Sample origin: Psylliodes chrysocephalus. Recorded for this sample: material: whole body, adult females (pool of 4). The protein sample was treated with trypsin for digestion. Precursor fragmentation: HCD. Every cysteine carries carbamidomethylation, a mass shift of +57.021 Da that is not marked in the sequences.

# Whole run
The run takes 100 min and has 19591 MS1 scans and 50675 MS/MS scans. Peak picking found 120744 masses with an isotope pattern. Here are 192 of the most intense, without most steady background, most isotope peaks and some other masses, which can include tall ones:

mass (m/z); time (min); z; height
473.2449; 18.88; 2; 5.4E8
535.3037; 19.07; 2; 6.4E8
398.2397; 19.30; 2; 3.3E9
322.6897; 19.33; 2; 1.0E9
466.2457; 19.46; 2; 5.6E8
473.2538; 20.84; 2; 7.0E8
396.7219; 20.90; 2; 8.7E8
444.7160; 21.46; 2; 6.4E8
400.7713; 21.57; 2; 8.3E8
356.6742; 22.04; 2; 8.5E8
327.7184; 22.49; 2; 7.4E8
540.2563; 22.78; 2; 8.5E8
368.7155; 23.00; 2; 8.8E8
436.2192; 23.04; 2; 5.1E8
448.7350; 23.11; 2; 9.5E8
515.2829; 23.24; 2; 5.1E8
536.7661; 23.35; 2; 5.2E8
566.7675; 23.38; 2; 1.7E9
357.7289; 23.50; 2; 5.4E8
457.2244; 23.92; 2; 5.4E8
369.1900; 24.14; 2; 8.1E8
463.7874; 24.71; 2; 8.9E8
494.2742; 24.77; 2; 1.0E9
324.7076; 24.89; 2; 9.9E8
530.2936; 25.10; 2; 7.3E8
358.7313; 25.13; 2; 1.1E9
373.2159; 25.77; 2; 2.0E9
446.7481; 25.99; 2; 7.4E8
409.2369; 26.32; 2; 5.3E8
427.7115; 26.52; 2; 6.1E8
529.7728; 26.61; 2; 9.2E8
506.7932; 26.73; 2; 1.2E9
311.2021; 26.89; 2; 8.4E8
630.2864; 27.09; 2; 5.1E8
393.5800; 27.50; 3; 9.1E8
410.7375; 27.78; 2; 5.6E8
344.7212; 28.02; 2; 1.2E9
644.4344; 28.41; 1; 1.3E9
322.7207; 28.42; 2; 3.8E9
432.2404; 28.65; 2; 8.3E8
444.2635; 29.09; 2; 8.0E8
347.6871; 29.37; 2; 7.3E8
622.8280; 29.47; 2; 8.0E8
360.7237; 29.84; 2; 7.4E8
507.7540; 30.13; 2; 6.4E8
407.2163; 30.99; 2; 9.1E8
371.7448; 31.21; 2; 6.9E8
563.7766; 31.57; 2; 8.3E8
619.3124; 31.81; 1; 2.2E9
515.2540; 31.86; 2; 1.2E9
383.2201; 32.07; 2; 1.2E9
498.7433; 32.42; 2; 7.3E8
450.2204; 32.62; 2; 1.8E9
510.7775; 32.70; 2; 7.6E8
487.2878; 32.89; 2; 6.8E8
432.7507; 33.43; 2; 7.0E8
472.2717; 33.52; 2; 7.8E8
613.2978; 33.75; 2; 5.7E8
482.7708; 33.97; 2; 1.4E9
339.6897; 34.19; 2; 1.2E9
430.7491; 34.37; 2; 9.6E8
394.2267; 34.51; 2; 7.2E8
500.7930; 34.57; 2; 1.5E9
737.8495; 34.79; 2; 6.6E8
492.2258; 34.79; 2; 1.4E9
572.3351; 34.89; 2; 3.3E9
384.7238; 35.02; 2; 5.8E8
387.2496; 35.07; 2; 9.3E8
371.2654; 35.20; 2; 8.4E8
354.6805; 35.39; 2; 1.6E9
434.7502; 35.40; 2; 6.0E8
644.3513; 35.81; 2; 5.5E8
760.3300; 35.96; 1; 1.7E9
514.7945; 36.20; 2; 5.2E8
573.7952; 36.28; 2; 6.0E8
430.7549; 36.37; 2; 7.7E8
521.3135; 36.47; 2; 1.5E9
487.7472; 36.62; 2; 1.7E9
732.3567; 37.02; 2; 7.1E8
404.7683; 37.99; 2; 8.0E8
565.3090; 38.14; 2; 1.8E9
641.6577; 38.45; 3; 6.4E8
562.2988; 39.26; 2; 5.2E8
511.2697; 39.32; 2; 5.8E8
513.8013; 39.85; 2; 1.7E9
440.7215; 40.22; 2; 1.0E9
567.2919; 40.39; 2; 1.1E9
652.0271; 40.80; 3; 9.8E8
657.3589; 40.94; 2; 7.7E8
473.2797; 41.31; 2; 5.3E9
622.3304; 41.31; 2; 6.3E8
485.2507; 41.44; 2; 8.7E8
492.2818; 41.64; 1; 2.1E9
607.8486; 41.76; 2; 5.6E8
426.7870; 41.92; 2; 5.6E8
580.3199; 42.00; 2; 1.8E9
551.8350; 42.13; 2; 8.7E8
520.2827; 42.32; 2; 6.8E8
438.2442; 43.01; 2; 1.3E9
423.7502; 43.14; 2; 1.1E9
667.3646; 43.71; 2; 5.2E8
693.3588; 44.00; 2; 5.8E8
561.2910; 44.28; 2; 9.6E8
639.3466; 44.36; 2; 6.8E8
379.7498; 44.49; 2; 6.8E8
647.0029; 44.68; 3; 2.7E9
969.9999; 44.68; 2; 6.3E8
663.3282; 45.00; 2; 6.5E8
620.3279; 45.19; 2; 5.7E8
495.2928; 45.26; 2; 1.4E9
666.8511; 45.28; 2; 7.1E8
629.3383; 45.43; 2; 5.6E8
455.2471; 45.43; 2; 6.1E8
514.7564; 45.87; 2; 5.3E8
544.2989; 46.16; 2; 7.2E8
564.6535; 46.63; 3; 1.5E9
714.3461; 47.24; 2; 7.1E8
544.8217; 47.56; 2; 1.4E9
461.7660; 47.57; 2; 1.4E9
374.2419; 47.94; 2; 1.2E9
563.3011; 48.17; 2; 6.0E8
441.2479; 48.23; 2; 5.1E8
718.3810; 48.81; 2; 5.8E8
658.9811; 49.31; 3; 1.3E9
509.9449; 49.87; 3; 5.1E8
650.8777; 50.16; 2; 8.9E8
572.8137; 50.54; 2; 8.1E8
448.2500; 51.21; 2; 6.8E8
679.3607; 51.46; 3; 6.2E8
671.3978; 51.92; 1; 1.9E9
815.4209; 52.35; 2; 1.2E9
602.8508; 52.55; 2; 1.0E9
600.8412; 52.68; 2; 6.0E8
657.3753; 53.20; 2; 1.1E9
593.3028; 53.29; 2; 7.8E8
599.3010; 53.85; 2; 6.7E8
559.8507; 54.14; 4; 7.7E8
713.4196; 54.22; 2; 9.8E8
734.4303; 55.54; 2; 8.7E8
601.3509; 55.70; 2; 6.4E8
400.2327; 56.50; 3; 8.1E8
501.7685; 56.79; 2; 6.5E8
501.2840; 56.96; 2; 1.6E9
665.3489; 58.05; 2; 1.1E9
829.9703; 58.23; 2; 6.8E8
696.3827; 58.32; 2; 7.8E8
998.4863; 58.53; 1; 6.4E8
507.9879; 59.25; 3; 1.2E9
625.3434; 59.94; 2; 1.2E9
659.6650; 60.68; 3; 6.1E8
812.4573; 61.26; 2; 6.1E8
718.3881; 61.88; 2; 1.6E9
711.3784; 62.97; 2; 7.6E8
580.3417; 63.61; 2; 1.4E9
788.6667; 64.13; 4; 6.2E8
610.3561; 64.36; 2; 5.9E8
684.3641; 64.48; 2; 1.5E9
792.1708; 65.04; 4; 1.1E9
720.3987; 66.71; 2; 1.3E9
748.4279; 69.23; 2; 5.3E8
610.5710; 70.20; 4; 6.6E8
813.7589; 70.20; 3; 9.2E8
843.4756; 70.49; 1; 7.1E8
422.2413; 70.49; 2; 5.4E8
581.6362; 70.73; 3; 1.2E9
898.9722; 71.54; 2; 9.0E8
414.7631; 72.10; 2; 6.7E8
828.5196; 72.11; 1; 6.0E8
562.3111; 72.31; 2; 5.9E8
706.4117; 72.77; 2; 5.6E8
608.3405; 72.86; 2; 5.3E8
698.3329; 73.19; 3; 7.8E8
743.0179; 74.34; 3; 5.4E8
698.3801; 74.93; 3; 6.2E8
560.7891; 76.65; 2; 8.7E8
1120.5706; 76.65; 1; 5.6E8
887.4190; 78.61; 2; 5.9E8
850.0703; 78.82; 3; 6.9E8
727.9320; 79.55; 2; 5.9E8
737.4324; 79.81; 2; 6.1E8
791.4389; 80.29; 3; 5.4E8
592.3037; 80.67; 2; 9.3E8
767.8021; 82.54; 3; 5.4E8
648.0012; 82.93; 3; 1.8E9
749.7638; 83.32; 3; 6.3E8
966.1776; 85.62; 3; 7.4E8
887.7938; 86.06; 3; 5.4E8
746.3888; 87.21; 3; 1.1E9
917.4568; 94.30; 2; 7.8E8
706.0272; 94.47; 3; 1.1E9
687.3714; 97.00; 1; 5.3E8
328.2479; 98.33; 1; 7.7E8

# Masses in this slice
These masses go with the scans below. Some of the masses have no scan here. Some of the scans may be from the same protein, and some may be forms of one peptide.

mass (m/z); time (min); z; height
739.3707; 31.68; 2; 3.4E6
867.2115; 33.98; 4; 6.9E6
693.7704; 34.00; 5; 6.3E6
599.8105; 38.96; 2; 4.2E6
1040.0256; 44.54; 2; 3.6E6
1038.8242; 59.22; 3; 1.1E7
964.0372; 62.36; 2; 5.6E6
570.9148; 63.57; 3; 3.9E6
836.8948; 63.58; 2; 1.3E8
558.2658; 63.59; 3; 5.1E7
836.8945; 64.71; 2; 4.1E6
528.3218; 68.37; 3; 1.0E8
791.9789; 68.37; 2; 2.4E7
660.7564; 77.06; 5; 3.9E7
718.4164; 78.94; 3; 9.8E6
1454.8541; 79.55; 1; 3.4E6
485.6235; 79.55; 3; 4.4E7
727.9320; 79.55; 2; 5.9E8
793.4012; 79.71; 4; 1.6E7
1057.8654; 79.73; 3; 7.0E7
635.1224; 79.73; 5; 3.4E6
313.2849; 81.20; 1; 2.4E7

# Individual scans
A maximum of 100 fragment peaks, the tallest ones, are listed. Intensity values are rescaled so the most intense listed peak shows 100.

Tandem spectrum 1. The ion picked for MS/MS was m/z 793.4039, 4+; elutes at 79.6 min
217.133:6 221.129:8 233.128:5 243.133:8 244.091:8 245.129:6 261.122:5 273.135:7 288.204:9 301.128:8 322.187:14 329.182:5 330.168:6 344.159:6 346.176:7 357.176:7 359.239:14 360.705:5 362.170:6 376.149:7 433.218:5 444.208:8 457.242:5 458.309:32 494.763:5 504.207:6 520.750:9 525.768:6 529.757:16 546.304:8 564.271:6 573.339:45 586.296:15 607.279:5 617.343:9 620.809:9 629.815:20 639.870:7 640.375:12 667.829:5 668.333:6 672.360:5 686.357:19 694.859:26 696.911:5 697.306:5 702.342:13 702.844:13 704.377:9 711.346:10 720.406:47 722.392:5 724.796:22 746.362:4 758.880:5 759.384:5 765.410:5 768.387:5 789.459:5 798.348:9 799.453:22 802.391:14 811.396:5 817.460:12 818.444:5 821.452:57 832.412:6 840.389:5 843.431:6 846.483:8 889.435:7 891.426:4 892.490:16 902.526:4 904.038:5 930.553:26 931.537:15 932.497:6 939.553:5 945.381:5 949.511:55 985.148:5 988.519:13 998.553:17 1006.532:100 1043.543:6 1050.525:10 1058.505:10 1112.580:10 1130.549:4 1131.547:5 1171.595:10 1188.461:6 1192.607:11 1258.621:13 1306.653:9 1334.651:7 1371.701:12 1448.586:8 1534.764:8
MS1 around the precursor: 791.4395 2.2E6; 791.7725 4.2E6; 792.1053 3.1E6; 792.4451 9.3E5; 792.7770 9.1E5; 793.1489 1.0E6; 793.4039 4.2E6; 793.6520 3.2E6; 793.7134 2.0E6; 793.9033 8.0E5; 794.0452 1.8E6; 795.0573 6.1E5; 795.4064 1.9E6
Ranking:
  ISPFVTHNFSQLYSLENWGGATFDVALR as its M+1 isotope | confident, 98%
Ions assigned: 217.133 int PF-CO; 243.133 int LE; 244.091 int EN; 245.129 int PF; 273.135 int NW-CO; 288.204 y2; 301.128 int NW; 329.182 int SQL; 330.168 int SLE; 357.176 int LEN; 359.239 y3; 360.705 y6²⁺; 362.170 int FDV; 444.208 int SLEN; 458.309 y4; 494.763 y10-H2O²⁺; 573.339 y5; 620.809 b11-H2O²⁺; 629.815 b11²⁺; 686.357 b12²⁺; 720.406 y6; 758.880 b13-H2O²⁺; 759.384 b13-NH3²⁺; 802.391 b14-H2O²⁺; 811.396 b14²⁺; 821.452 y7; 891.426 y16-NH3²⁺; 892.490 y8; 949.511 y9; 988.519 y10-H2O; 1006.532 y10; 1043.543 b9; 1130.549 b10; 1131.547 b10 M+1; 1192.607 y11; 1258.621 b11; 1306.653 y12; 1371.701 b12; 1534.764 b13

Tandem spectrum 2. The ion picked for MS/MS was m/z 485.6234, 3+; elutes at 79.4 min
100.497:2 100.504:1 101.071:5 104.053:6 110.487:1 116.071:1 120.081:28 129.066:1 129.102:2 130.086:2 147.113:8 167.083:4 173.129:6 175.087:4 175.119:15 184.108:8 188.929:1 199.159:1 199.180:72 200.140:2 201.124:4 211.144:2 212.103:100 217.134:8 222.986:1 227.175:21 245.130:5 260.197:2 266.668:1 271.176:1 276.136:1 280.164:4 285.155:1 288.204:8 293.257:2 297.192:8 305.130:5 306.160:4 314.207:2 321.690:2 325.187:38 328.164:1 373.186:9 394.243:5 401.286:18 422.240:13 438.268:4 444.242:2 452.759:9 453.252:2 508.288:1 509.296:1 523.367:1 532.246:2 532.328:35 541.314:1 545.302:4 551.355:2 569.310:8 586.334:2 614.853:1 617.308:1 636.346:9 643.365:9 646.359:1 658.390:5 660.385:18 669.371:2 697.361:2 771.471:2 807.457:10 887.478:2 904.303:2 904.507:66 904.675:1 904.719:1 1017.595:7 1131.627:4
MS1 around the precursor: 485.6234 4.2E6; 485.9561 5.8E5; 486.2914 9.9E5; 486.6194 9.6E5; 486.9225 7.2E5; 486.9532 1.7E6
Ranking:
  LIPNIPFQMLLR | confident, 99%
Ions assigned: 101.071 immonium Q; 104.053 immonium M; 120.081 immonium F; 175.119 y1; 184.108 int PN-CO; 199.180 a2; 211.144 int IP; 212.103 int PN; 217.134 int PF-CO; 227.175 b2; 245.130 int PF; 266.668 y4²⁺; 271.176 y2-NH3; 276.136 int FQ; 288.204 y2; 325.187 int IPN; 373.186 int PFQ; 401.286 y3; 422.240 int PNIP; 438.268 b4; 444.242 y7-NH3²⁺; 452.759 y7²⁺; 509.296 y8²⁺; 532.328 y4; 551.355 b5; 569.310 int PNIPF; 614.853 y10²⁺; 617.308 int PFQML; 643.365 y5-NH3; 660.385 y5; 807.457 y6; 887.478 y7-NH3; 904.507 y7; 1017.595 y8; 1131.627 y9
Probably mixed in: TVLIMELINNVAK (3+), giving 147.113 y1; 201.124 b2; 314.207 b3; 545.302 y5; 658.390 y6; 771.471 y7

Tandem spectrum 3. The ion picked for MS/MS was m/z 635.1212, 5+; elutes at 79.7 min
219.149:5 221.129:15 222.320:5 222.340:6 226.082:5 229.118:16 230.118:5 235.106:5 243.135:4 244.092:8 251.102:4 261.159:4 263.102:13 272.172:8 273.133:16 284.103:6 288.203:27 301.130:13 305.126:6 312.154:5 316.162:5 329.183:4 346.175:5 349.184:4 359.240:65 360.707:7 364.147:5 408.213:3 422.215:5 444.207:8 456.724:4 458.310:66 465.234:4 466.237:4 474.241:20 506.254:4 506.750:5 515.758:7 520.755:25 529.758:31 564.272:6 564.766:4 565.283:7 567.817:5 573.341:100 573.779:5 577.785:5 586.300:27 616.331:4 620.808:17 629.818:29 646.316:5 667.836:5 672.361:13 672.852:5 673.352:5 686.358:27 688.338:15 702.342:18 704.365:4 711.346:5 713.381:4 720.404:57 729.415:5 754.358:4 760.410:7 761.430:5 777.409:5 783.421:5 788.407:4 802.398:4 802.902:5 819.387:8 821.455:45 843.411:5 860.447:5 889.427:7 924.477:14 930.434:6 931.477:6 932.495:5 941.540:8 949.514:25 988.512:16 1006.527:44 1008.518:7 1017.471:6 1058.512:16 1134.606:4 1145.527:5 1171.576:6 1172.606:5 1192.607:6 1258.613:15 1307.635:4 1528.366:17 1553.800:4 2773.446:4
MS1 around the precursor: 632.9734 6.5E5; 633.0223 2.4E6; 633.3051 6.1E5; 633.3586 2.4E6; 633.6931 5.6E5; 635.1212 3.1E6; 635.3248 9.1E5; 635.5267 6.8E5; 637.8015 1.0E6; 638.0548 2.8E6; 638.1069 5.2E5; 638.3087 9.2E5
Ranking:
  ISPFVTHNFSQLYSLENWGGATFDVALR as its M+2 isotope | likely, 65%
  ISPFVTHNFSQLYSLEN(deam)WGGATFDVALR as its M+1 isotope | unlikely, 20%
The 1 Da shift has two readings: isotope or deamidation.
Ions assigned (top candidate): 226.082 int EN-H2O; 235.106 int FS; 243.135 int LE; 244.092 int EN; 251.102 int YS; 263.102 int FD; 273.133 int NW-CO; 288.203 y2; 301.130 int NW; 329.183 int SQL; 359.240 y3; 360.707 y6²⁺; 444.207 int SLEN; 458.310 y4; 573.341 y5; 620.808 b11-H2O²⁺; 629.818 b11²⁺; 686.358 b12²⁺; 720.404 y6; 802.398 b14-H2O²⁺; 802.902 b14-NH3²⁺; 821.455 y7; 932.495 y9-NH3; 949.514 y9; 988.512 y10-H2O; 1006.527 y10; 1192.607 y11; 1258.613 b11

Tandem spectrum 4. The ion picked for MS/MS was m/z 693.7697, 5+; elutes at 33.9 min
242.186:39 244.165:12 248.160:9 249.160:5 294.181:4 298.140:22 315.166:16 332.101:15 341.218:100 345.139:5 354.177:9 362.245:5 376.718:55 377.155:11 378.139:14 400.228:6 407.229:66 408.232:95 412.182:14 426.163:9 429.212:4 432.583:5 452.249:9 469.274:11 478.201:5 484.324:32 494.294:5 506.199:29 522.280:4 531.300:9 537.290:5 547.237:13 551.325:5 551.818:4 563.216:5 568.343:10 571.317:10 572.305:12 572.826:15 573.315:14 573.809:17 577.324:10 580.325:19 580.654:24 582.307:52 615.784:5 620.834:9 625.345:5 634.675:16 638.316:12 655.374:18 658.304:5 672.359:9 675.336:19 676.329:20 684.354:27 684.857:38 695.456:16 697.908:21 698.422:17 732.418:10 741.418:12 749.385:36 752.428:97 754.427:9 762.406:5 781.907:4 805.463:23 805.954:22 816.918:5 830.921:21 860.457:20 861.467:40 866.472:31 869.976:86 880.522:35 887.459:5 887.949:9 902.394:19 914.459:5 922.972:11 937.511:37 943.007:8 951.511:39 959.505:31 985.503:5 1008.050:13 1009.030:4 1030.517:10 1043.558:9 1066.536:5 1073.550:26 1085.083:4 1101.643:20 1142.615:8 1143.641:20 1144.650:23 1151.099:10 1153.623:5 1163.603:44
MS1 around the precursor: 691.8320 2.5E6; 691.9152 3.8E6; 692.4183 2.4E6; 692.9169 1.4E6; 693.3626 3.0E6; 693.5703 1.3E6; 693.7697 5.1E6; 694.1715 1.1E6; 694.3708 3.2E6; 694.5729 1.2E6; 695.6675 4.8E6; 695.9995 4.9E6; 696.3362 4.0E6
Ranking:
  LKPAETKPHVPPVSQEYLATNPEANPSVQPPK as its M+1 isotope | probable, 95%
Ions assigned: 242.186 b2; 244.165 y2; 294.181 int VPP; 298.140 int PAE; 315.166 int VSQ; 341.218 y3; 345.139 int SQE; 376.718 y7²⁺; 412.182 int NPEA; 432.583 b12³⁺; 452.249 y4-NH3; 469.274 y4; 551.325 b10²⁺; 568.343 y5; 580.325 b16³⁺; 580.654 b16³⁺ M+1; 582.307 y11²⁺; 634.675 b17³⁺; 638.316 int PPVSQE; 655.374 y6; 672.359 b18³⁺; 697.908 b13²⁺; 732.418 b14-H2O²⁺; 741.418 b14²⁺; 752.428 y7; 781.907 y15²⁺; 805.463 b15²⁺; 861.467 b16-NH3²⁺; 866.472 y8; 869.976 b16²⁺; 937.511 y9; 943.007 b17-NH3²⁺; 951.511 b17²⁺; 1008.050 b18²⁺; 1043.558 b19²⁺; 1066.536 y10; 1085.083 b20-H2O²⁺; 1101.643 b10; 1142.615 b21-NH3²⁺; 1151.099 b21²⁺; 1163.603 y11

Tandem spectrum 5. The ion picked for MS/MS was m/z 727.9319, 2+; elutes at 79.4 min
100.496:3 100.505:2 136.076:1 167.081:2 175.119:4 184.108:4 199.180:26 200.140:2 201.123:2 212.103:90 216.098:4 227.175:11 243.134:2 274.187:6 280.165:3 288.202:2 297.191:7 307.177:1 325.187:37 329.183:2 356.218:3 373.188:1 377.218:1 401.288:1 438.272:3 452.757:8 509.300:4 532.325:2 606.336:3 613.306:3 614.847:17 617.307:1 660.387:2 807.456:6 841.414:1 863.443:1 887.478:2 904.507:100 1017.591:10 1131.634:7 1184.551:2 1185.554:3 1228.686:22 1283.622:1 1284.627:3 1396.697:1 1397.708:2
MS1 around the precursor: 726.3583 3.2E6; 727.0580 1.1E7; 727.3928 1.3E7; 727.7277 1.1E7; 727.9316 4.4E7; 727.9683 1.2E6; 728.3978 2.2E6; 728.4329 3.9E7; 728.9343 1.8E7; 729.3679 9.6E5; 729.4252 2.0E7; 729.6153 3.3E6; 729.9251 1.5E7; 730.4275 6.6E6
Same neutral mass as scan 2, at another charge and at about the same time. Shared peaks include scan 2's y5, y6, y7, y7²⁺, y8, y8²⁺, y9 and y10²⁺.
Ranking:
  LIPNIPFQMLLR | confident, 99%
Ions assigned: 175.119 y1; 184.108 int PN-CO; 199.180 a2; 212.103 int PN; 227.175 b2; 288.202 y2; 325.187 int IPN; 373.188 int PFQ; 401.288 y3; 438.272 b4; 452.757 y7²⁺; 509.300 y8²⁺; 532.325 y4; 606.336 y10-NH3²⁺; 614.847 y10²⁺; 617.307 int PFQML; 660.387 y5; 807.456 y6; 887.478 y7-NH3; 904.507 y7; 1017.591 y8; 1131.634 y9; 1228.686 y10
Probably mixed in: ILEVSQIIVDDIIDHSDVR (3+), giving 274.187 y2; 356.218 b3; 613.306 y5; 841.414 y7; 1184.551 y10; 1283.622 y11

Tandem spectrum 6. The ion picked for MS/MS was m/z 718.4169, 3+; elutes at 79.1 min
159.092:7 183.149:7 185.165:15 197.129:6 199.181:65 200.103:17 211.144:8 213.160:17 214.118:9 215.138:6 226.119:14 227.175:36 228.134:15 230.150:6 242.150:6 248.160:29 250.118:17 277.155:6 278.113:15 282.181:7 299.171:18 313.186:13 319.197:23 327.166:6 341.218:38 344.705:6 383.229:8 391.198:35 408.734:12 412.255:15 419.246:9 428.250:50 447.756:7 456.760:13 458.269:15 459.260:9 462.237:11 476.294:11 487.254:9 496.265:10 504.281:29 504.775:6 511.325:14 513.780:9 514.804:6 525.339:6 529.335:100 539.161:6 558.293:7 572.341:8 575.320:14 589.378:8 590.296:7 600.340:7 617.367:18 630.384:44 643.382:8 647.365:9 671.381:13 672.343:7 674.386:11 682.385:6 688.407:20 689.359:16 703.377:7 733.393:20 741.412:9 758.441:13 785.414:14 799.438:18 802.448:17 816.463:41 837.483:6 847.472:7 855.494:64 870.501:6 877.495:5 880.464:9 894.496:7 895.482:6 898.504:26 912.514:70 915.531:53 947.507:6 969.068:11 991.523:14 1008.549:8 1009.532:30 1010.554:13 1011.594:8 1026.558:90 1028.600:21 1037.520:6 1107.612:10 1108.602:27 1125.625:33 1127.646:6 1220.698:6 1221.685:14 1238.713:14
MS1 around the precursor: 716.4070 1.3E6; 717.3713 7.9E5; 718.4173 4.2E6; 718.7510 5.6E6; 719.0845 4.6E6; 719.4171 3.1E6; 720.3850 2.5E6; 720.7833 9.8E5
Ranking:
  LLNYLAQVLVNGPQTPLATK | confident, 99%
Ions assigned: 183.149 int PL-CO; 185.165 int VL-CO; 199.181 a2; 200.103 int AQ; 211.144 int PL; 213.160 int VL; 214.118 int VN; 226.119 int PQ; 227.175 b2; 228.134 int LN; 230.150 y2-H2O; 248.160 y2; 250.118 int NY-CO; 277.155 int YL; 278.113 int NY; 282.181 int PLA; 299.171 int AQV; 313.186 int LAQ; 319.197 y3; 327.166 int PQT; 341.218 b3; 383.229 int TPLA; 391.198 int LNY; 412.255 int LAQV; 419.246 y8-H2O²⁺; 428.250 y8²⁺; 447.756 y9-H2O²⁺; 456.760 y9²⁺; 462.237 int NYLA; 487.254 b4-NH3; 504.281 b4; 504.775 y10-H2O²⁺; 511.325 y5-H2O; 513.780 y10²⁺; 529.335 y5; 600.340 b5-NH3; 617.367 b5; 630.384 y6; 671.381 b6-NH3; 688.407 b6; 741.412 y7-NH3; 758.441 y7; 799.438 b7-NH3; 816.463 b7; 837.483 y8-H2O; 855.494 y8; 894.496 y9-H2O; 895.482 y9-NH3; 898.504 b8-NH3; 912.514 y9; 915.531 b8; 1008.549 y10-H2O; 1009.532 y10-NH3; 1011.594 b9-NH3; 1026.558 y10; 1107.612 y11-H2O; 1108.602 y11-NH3; 1125.625 y11; 1220.698 y12-H2O; 1221.685 y12-NH3; 1238.713 y12

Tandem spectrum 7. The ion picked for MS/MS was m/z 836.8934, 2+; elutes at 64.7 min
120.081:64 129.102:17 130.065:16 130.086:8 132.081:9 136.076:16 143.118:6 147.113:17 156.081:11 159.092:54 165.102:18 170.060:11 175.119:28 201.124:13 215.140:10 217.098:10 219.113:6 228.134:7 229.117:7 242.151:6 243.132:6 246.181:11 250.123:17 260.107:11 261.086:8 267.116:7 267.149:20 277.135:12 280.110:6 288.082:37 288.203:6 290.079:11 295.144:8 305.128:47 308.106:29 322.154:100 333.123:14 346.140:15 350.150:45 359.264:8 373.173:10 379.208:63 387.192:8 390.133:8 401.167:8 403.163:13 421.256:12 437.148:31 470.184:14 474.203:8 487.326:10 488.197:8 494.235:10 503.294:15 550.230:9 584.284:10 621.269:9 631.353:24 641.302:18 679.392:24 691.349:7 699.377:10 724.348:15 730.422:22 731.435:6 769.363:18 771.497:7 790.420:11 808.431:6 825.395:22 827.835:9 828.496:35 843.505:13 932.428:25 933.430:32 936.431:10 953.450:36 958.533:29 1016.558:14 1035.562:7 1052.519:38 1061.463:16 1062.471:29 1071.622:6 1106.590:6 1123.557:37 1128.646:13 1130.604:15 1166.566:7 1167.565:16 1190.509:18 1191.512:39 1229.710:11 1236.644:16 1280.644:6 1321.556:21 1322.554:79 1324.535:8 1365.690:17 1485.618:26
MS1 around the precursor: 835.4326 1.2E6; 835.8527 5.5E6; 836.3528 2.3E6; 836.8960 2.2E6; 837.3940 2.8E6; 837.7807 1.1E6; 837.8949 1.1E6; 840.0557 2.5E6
Ranking:
  FCELAVQTGMDVFR | confident, 99%
Ions assigned: 120.081 immonium F; 175.119 y1; 280.110 a2; 308.106 b2; 403.163 int CEL; 421.256 y3; 437.148 b3; 474.203 int CELA; 550.230 b4; 621.269 b5; 724.348 y6; 825.395 y7; 936.431 y8-NH3; 953.450 y8; 1052.519 y9; 1123.557 y10; 1236.644 y11; 1365.690 y12

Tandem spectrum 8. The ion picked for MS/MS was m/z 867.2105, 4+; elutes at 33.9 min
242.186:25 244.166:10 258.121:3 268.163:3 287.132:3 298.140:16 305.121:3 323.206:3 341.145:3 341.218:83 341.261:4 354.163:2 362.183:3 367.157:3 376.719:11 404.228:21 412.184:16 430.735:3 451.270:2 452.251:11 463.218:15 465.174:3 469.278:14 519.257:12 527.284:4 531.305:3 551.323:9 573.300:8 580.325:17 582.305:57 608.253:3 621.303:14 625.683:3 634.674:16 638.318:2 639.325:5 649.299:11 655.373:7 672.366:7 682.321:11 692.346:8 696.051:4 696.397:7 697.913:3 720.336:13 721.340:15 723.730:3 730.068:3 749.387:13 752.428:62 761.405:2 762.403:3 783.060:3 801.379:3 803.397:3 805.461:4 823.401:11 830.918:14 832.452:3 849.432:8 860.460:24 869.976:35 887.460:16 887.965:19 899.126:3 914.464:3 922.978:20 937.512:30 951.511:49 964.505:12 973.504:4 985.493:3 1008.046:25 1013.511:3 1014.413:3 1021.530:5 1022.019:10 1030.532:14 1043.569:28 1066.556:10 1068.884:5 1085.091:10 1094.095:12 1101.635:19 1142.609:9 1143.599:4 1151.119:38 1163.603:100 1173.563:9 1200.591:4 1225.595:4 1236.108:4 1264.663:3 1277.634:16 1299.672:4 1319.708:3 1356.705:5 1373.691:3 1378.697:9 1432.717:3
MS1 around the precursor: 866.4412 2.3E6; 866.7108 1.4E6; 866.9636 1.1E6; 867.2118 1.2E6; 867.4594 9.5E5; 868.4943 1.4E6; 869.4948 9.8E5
Ranking:
  LKPAETKPHVPPVSQEYLATNPEANPSVQPPK as its M+2 isotope | confident, 99%
Ions assigned: 242.186 b2; 244.166 y2; 298.140 int PAE; 323.206 y3-H2O; 341.145 int NPE; 341.218 y3; 376.719 y7²⁺; 412.184 int NPEA; 452.251 y4-NH3; 469.278 y4; 527.284 int PAETK; 551.323 b10²⁺; 573.300 y11-H2O²⁺; 580.325 b16³⁺; 582.305 y11²⁺; 634.674 b17³⁺; 638.318 int PPVSQE; 639.325 y12²⁺; 655.373 y6; 672.366 b18³⁺; 696.051 b19³⁺; 697.913 b13²⁺; 752.428 y7; 805.461 b15²⁺; 849.432 y8-NH3; 869.976 b16²⁺; 937.512 y9; 951.511 b17²⁺; 1008.046 b18²⁺; 1043.569 b19²⁺; 1066.556 y10; 1085.091 b20-H2O²⁺; 1094.095 b20²⁺; 1101.635 b10; 1142.609 b21-NH3²⁺; 1151.119 b21²⁺; 1163.603 y11; 1277.634 y12; 1299.672 b24²⁺; 1356.705 b25²⁺; 1378.697 y13; 1432.717 y14-NH3

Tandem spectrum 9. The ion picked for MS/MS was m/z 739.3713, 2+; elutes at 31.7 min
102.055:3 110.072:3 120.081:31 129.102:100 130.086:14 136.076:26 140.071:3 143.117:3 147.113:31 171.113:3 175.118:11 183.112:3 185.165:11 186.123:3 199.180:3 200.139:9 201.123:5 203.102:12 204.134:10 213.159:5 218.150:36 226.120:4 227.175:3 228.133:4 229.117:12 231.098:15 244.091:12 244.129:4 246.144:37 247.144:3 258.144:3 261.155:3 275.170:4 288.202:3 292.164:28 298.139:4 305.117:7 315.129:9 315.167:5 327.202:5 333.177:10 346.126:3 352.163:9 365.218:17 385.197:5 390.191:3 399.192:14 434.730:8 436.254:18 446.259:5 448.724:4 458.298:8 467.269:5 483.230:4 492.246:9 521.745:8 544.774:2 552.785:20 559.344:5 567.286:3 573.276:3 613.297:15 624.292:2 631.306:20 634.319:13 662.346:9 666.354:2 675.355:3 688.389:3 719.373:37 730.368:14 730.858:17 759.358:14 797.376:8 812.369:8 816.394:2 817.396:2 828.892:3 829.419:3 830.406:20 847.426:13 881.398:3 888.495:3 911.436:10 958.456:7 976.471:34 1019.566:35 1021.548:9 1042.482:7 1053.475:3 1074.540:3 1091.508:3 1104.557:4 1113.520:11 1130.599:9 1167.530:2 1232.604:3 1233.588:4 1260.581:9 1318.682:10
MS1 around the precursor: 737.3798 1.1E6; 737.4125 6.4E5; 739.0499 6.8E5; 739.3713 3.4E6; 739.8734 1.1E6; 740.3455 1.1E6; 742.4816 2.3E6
Ranking:
  (pyro)-QVYKEQGPEAFAK | confident, 99%
Ions assigned: 102.055 immonium E; 120.081 immonium F; 129.102 y1-H2O; 130.086 y1-NH3; 136.076 immonium Y; 147.113 y1; 183.112 a2; 200.139 y2-H2O; 201.123 y2-NH3; 218.150 y2; 258.144 int KE; 292.164 int YK; 298.139 int PEA; 315.129 int EQG; 365.218 y3; 436.254 y4; 521.745 b9²⁺; 552.785 y10²⁺; 613.297 b5-H2O; 631.306 b5; 634.319 y11²⁺; 662.346 y6; 719.373 y7; 730.368 parent-H2O²⁺; 730.858 parent-NH3²⁺; 759.358 b6; 816.394 b7; 817.396 b7 M+1; 829.419 y8-H2O; 830.406 y8-NH3; 847.426 y8; 958.456 y9-H2O; 976.471 y9; 1042.482 b9; 1104.557 y10; 1113.520 b10; 1260.581 b11

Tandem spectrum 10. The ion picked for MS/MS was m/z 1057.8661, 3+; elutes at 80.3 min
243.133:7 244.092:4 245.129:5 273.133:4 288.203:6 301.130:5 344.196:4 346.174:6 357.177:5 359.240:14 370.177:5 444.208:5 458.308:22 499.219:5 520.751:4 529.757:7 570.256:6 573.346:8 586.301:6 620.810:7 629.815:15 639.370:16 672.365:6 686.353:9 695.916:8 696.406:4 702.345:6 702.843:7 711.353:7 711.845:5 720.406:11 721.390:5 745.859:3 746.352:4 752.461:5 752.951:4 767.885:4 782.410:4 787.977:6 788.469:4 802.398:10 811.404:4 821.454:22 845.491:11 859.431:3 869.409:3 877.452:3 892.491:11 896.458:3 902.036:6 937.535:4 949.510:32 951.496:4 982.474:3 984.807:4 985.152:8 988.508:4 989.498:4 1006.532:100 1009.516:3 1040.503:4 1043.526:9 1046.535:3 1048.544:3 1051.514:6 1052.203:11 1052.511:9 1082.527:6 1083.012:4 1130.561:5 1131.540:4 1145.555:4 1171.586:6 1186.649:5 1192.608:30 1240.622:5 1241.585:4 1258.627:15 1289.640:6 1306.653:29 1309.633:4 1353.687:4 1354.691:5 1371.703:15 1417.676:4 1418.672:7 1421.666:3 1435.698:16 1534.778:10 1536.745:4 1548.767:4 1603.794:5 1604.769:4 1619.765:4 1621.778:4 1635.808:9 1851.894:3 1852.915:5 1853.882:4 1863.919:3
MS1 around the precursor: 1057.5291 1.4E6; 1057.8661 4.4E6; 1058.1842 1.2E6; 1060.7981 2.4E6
Ranking:
  ISPFVTHNFSQLYSLENWGGATFDVALR as its M+2 isotope | confident, 99%
Ions assigned: 243.133 int LE; 244.092 int EN; 245.129 int PF; 273.133 int NW-CO; 288.203 y2; 301.130 int NW; 344.196 int PFV; 357.177 int LEN; 359.240 y3; 444.208 int SLEN; 458.308 y4; 573.346 y5; 620.810 b11-H2O²⁺; 629.815 b11²⁺; 686.353 b12²⁺; 720.406 y6; 767.885 b13²⁺; 782.410 b7; 802.398 b14-H2O²⁺; 811.404 b14²⁺; 821.454 y7; 859.431 b15-NH3²⁺; 892.491 y8; 896.458 b8; 949.510 y9; 988.508 y10-H2O; 989.498 b17²⁺; 1006.532 y10; 1043.526 b9; 1051.514 parent-NH3³⁺; 1082.527 b18²⁺; 1130.561 b10; 1192.608 y11; 1240.622 b11-H2O; 1241.585 b11-NH3; 1258.627 b11; 1289.640 y12-NH3; 1306.653 y12; 1353.687 b12-H2O; 1354.691 b12-NH3; 1371.703 b12; 1417.676 y13-H2O; 1418.672 y13-NH3; 1435.698 y13; 1534.778 b13; 1548.767 y14; 1603.794 b14-H2O; 1604.769 b14-NH3; 1621.778 b14; 1635.808 y15; 1863.919 b16

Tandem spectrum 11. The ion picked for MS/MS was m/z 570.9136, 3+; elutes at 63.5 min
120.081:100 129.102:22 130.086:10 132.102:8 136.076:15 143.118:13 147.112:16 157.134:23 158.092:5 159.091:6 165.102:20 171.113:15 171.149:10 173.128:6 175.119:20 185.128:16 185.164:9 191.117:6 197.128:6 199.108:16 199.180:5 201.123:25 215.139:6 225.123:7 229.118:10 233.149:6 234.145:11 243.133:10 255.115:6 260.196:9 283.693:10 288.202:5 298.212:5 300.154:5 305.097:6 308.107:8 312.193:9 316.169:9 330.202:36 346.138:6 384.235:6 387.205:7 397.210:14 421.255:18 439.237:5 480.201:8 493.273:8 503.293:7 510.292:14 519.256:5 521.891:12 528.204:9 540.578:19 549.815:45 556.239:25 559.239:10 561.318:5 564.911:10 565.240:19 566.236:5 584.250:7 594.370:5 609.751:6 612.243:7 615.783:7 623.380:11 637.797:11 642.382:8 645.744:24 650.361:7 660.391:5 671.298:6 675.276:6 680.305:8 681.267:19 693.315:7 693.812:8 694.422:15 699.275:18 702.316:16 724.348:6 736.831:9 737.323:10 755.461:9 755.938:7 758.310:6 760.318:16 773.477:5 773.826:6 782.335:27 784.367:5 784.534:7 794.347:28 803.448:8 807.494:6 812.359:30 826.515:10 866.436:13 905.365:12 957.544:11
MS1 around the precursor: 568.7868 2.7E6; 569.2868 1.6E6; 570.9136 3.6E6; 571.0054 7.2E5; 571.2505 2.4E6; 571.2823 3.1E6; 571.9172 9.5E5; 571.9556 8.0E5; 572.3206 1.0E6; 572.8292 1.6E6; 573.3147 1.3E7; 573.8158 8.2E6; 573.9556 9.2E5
Ranking: no reliable match

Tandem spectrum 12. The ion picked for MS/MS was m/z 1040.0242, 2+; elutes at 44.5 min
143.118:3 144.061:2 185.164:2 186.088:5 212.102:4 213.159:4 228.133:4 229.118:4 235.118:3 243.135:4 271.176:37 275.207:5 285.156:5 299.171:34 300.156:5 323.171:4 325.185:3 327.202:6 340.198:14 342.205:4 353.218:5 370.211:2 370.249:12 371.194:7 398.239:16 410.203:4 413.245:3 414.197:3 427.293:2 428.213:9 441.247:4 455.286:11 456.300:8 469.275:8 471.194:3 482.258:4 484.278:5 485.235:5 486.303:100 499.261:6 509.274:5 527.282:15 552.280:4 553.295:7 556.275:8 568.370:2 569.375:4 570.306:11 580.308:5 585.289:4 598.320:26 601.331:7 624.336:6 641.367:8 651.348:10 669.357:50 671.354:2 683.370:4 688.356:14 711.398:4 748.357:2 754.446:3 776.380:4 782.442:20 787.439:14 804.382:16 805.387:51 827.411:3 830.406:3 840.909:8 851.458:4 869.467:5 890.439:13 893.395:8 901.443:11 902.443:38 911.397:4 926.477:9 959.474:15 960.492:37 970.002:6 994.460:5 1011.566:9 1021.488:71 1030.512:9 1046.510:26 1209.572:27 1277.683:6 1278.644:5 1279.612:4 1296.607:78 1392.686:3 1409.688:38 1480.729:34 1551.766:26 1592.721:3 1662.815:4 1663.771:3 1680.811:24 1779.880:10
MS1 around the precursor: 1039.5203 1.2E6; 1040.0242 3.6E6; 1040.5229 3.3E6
Ranking:
  AGGIVEAAISYSGDVSDPNKK as its M+1 isotope | confident, 99%
Ions assigned: 185.164 int IV-CO; 186.088 b3; 212.102 int PN; 213.159 int IV; 228.133 int GGI; 229.118 int VE; 271.176 a4; 275.207 y2; 299.171 b4; 300.156 int VEA; 327.202 int GGIV; 340.198 int PNK; 371.194 int VEAA; 398.239 b5; 469.275 y4-NH3; 486.303 y4; 509.274 b6-H2O; 527.282 b6; 580.308 b7-H2O; 598.320 b7; 601.331 y5; 651.348 b8-H2O; 669.357 b8; 688.356 y6; 754.446 a9; 776.380 y15²⁺; 782.442 b9; 787.439 y7; 840.909 y16²⁺; 851.458 b10-H2O; 869.467 b10; 890.439 y17²⁺; 959.474 y9; 1030.512 parent-H2O²⁺; 1046.510 y10; 1209.572 y11; 1296.607 y12; 1409.688 y13; 1480.729 y14; 1551.766 y15; 1663.771 y16-NH3; 1680.811 y16; 1779.880 y17

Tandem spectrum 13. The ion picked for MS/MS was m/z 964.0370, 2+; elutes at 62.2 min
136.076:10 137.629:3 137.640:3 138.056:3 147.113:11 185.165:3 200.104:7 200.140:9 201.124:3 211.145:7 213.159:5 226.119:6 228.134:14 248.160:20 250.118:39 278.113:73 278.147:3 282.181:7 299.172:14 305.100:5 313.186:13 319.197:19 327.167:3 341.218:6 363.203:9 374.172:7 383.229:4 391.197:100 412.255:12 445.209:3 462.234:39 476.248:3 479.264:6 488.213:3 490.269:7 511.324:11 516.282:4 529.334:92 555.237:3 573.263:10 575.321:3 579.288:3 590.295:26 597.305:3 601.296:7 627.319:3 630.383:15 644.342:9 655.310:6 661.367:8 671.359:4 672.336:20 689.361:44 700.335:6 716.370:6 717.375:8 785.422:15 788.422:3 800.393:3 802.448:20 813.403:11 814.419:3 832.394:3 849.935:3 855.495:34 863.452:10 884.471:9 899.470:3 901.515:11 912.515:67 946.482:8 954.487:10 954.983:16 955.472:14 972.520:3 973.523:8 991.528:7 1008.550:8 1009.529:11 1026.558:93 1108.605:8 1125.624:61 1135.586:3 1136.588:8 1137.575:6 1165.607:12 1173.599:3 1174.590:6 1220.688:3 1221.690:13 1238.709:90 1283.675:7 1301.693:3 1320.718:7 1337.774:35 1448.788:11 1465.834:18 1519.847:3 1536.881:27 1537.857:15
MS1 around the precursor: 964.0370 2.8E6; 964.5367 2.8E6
Compared with scan 6, the neutral mass is about 226.17 Da lighter. Recurring here: that scan's y3, y5, y6, y8, y9, y10, y11 and y12. Shifted by that mass: scan 6's b4 to 278.113 (b2 here), b5 to 391.197 (b3 here), b6 to 462.234 (b4 here), b7 to 590.295 (b5 here), b8 to 689.361 (b6 here).
Ranking:
  NYLAQVLVNGPQTPLATK | confident, 99%
Ions assigned: 136.076 immonium Y; 147.113 y1; 185.165 int VL-CO; 200.104 int AQ; 200.140 int QV-CO; 211.145 int PL; 213.159 int VL; 226.119 int PQ; 228.134 int QV; 248.160 y2; 250.118 a2; 278.113 b2; 282.181 int PLA; 299.172 int AQV; 313.186 int LAQ; 319.197 y3; 327.167 int PQT; 341.218 int QVL; 363.203 a3; 374.172 b3-NH3; 383.229 int TPLA; 391.197 b3; 412.255 int LAQV; 445.209 b4-NH3; 462.234 b4; 476.248 int YLAQ; 511.324 y5-H2O; 529.334 y5; 573.263 b5-NH3; 590.295 b5; 630.383 y6; 661.367 a6; 672.336 b6-NH3; 689.361 b6; 785.422 b7-NH3; 802.448 b7; 855.495 y8; 901.515 b8; 912.515 y9; 1008.550 y10-H2O; 1009.529 y10-NH3; 1026.558 y10; 1108.605 y11-NH3; 1125.624 y11; 1220.688 y12-H2O; 1221.690 y12-NH3; 1238.709 y12; 1337.774 y13; 1465.834 y14; 1519.847 y15-NH3; 1536.881 y15

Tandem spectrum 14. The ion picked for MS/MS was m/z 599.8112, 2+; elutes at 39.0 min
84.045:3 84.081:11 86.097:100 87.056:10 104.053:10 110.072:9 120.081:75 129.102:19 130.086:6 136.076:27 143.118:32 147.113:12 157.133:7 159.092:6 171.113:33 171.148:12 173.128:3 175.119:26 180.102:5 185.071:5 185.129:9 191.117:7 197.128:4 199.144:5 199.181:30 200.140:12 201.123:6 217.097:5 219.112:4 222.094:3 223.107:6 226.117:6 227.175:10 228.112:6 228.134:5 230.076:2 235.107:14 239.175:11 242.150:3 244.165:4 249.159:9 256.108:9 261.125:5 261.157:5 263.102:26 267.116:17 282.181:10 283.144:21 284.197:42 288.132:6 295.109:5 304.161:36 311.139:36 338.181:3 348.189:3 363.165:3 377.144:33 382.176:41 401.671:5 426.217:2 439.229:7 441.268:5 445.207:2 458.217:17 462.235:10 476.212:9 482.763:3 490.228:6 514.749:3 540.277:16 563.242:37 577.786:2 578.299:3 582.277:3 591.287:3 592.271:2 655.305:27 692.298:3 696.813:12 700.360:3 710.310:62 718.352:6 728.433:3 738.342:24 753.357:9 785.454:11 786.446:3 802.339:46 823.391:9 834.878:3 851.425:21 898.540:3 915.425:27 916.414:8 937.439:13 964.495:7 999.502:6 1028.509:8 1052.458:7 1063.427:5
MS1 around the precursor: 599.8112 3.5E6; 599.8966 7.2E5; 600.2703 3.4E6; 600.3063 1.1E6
Ranking:
  GLLLM(ox)DTTYR | confident, 99%
Ions assigned: 86.097 immonium L/I; 104.053 immonium M; 136.076 immonium Y; 143.118 a2; 171.113 b2; 175.119 y1; 284.197 b3; 338.181 y2; 401.671 y6²⁺; 426.217 y7-CH4SO²⁺; 439.229 y3; 458.217 y7²⁺; 540.277 y4; 655.305 y5; 738.342 y6-CH4SO; 802.339 y6; 851.425 y7-CH4SO; 915.425 y7; 1028.509 y8
Probably mixed in: FDNLFSGDER (2+), giving 263.102 b2; 304.161 y2; 377.144 b3; 476.212 y4; 490.228 b4; 563.242 y5; 710.310 y6; 823.391 y7; 937.439 y8; 1052.458 y9

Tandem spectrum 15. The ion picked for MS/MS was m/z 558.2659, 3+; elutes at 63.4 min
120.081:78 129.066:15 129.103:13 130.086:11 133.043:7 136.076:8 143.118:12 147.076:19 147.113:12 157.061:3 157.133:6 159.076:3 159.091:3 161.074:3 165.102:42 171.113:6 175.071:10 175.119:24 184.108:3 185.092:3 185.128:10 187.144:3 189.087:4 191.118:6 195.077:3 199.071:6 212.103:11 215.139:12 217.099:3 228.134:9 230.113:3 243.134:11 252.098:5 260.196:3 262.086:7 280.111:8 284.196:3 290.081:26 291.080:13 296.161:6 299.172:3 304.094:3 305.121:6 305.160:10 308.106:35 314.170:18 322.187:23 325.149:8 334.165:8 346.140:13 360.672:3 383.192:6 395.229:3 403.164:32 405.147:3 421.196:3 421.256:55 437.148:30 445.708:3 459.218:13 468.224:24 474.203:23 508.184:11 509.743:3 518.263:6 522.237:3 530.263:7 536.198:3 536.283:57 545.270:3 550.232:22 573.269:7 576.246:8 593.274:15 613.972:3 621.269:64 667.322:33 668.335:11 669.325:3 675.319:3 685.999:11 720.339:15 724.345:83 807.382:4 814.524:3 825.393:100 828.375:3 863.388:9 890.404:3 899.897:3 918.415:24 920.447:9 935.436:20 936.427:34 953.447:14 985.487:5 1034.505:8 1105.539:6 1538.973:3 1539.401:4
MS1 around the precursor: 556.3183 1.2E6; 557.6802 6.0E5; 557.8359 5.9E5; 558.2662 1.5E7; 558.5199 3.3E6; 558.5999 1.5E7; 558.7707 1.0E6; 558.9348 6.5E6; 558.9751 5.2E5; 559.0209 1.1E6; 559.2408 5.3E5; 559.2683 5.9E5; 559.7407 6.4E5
Same neutral mass as scan 7, at another charge. Shared peaks include that scan's b3, b4, b5, y1, y3, y6, y7 and y8.
Ranking:
  FCELAVQTGMDVFR | confident, 99%
Ions assigned: 120.081 immonium F; 133.043 immonium C(cam); 143.118 int AV-CO; 157.133 int LA-CO; 159.076 int TG; 171.113 int AV; 175.119 y1; 185.128 int LA; 212.103 int QT-H2O; 215.139 int EL-CO; 228.134 int VQ; 230.113 int QT; 243.134 int EL; 262.086 int CE-CO; 280.111 a2; 284.196 int LAV; 290.081 int CE; 296.161 int ELA-H2O; 299.172 int AVQ; 304.094 int GMD; 305.160 y2-NH3; 308.106 b2; 314.170 int ELA; 322.187 y2; 334.165 y5²⁺; 346.140 int MDV; 403.164 int CEL; 405.147 int TGMD; 421.256 y3; 437.148 b3; 468.224 y8-H2O²⁺; 474.203 int CELA; 522.237 a4; 536.283 y4; 550.232 b4; 593.274 a5; 621.269 b5; 667.322 y5; 720.339 b6; 724.345 y6; 807.382 y7-H2O; 825.393 y7; 935.436 y8-H2O; 936.427 y8-NH3; 953.447 y8; 1034.505 y9-H2O; 1105.539 y10-H2O

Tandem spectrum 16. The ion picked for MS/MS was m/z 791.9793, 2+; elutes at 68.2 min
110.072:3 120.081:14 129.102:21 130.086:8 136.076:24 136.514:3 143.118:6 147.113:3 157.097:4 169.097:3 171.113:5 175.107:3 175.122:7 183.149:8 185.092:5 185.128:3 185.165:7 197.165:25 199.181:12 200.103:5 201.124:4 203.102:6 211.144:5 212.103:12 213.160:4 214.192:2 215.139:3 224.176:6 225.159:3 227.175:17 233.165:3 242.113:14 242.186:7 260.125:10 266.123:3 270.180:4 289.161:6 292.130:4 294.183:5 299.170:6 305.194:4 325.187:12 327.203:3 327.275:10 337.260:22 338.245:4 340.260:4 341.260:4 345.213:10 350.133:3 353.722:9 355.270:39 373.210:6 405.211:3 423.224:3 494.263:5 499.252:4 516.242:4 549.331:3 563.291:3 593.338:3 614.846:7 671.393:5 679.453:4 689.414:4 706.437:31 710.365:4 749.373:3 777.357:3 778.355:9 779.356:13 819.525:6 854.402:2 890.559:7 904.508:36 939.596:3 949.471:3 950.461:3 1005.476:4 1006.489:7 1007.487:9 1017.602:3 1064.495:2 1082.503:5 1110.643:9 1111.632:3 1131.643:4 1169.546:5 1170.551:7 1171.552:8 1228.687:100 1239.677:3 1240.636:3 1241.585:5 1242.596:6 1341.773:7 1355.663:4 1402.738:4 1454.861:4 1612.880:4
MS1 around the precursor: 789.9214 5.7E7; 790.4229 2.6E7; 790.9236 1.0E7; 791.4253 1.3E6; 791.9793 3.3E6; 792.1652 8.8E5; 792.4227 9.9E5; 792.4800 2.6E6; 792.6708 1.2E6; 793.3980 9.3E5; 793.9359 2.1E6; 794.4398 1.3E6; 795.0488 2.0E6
Compared with scan 5, the neutral mass is about 128.09 Da heavier. Recurring here: scan 5's y1, y7, y8, y9, y10 and y10²⁺. Shifted by that mass: scan 5's b2 to 355.270 (b3 here).
Ranking:
  KLIPNIPFQMLLR | confident, 99%
Ions assigned: 120.081 immonium F; 175.122 y1; 214.192 a2; 224.176 b2-H2O; 225.159 b2-NH3; 242.186 b2; 325.187 int IPN; 327.275 a3; 337.260 b3-H2O; 338.245 b3-NH3; 355.270 b3; 549.331 b5-NH3; 614.846 y10²⁺; 671.393 y11²⁺; 679.453 b6; 904.508 y7; 1017.602 y8; 1131.643 y9; 1228.687 y10; 1341.773 y11; 1454.861 y12

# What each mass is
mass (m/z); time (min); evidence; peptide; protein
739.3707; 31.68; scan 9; (pyro)-QVYKEQGPEAFAK; Pyruvate carboxylase (A0A9P0CYZ9)
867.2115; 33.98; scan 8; LKPAETKPHVPPVSQEYLATNPEANPSVQPPK as its M+2 isotope; Pyruvate carboxylase (A0A9P0CYZ9)
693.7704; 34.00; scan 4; LKPAETKPHVPPVSQEYLATNPEANPSVQPPK as its M+1 isotope; Pyruvate carboxylase (A0A9P0CYZ9)
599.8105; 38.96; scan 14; GLLLM(ox)DTTYR; Pyruvate carboxylase (A0A9P0CYZ9)
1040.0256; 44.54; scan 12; AGGIVEAAISYSGDVSDPNKK as its M+1 isotope; Pyruvate carboxylase (A0A9P0CYZ9)
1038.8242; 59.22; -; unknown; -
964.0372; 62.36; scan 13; NYLAQVLVNGPQTPLATK; Pyruvate carboxylase (A0A9P0CYZ9)
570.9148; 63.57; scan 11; unknown; -
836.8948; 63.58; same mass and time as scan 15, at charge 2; FCELAVQTGMDVFR; Pyruvate carboxylase (A0A9P0CYZ9)
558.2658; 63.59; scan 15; FCELAVQTGMDVFR; Pyruvate carboxylase (A0A9P0CYZ9)
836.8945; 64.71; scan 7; FCELAVQTGMDVFR; Pyruvate carboxylase (A0A9P0CYZ9)
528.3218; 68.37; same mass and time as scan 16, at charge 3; KLIPNIPFQMLLR; Pyruvate carboxylase (A0A9P0CYZ9)
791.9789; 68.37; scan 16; KLIPNIPFQMLLR; Pyruvate carboxylase (A0A9P0CYZ9)
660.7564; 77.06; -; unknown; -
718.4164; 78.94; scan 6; LLNYLAQVLVNGPQTPLATK; Pyruvate carboxylase (A0A9P0CYZ9)
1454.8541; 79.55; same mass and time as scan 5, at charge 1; LIPNIPFQMLLR; Pyruvate carboxylase (A0A9P0CYZ9)
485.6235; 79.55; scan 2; LIPNIPFQMLLR; Pyruvate carboxylase (A0A9P0CYZ9)
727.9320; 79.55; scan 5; LIPNIPFQMLLR; Pyruvate carboxylase (A0A9P0CYZ9)
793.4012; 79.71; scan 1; ISPFVTHNFSQLYSLENWGGATFDVALR as its M+1 isotope; Pyruvate carboxylase (A0A9P0CYZ9)
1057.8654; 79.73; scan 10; ISPFVTHNFSQLYSLENWGGATFDVALR as its M+2 isotope; Pyruvate carboxylase (A0A9P0CYZ9)
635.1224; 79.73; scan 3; ISPFVTHNFSQLYSLENWGGATFDVALR as its M+2 isotope (uncertain); Pyruvate carboxylase (A0A9P0CYZ9)
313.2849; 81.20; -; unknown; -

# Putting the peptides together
- Scans 1, 2, 3, 4, 5, 6, 7, 8, 9, 10, 12, 13, 14, 15 and 16: 10 peptides of Pyruvate carboxylase (PSYICH_LOCUS11609, A0A9P0CYZ9). These scans cover residues 494-545, 549-561, 568-577, 596-623, 638-650, 668-681 and 702-722 of its 1184 residues.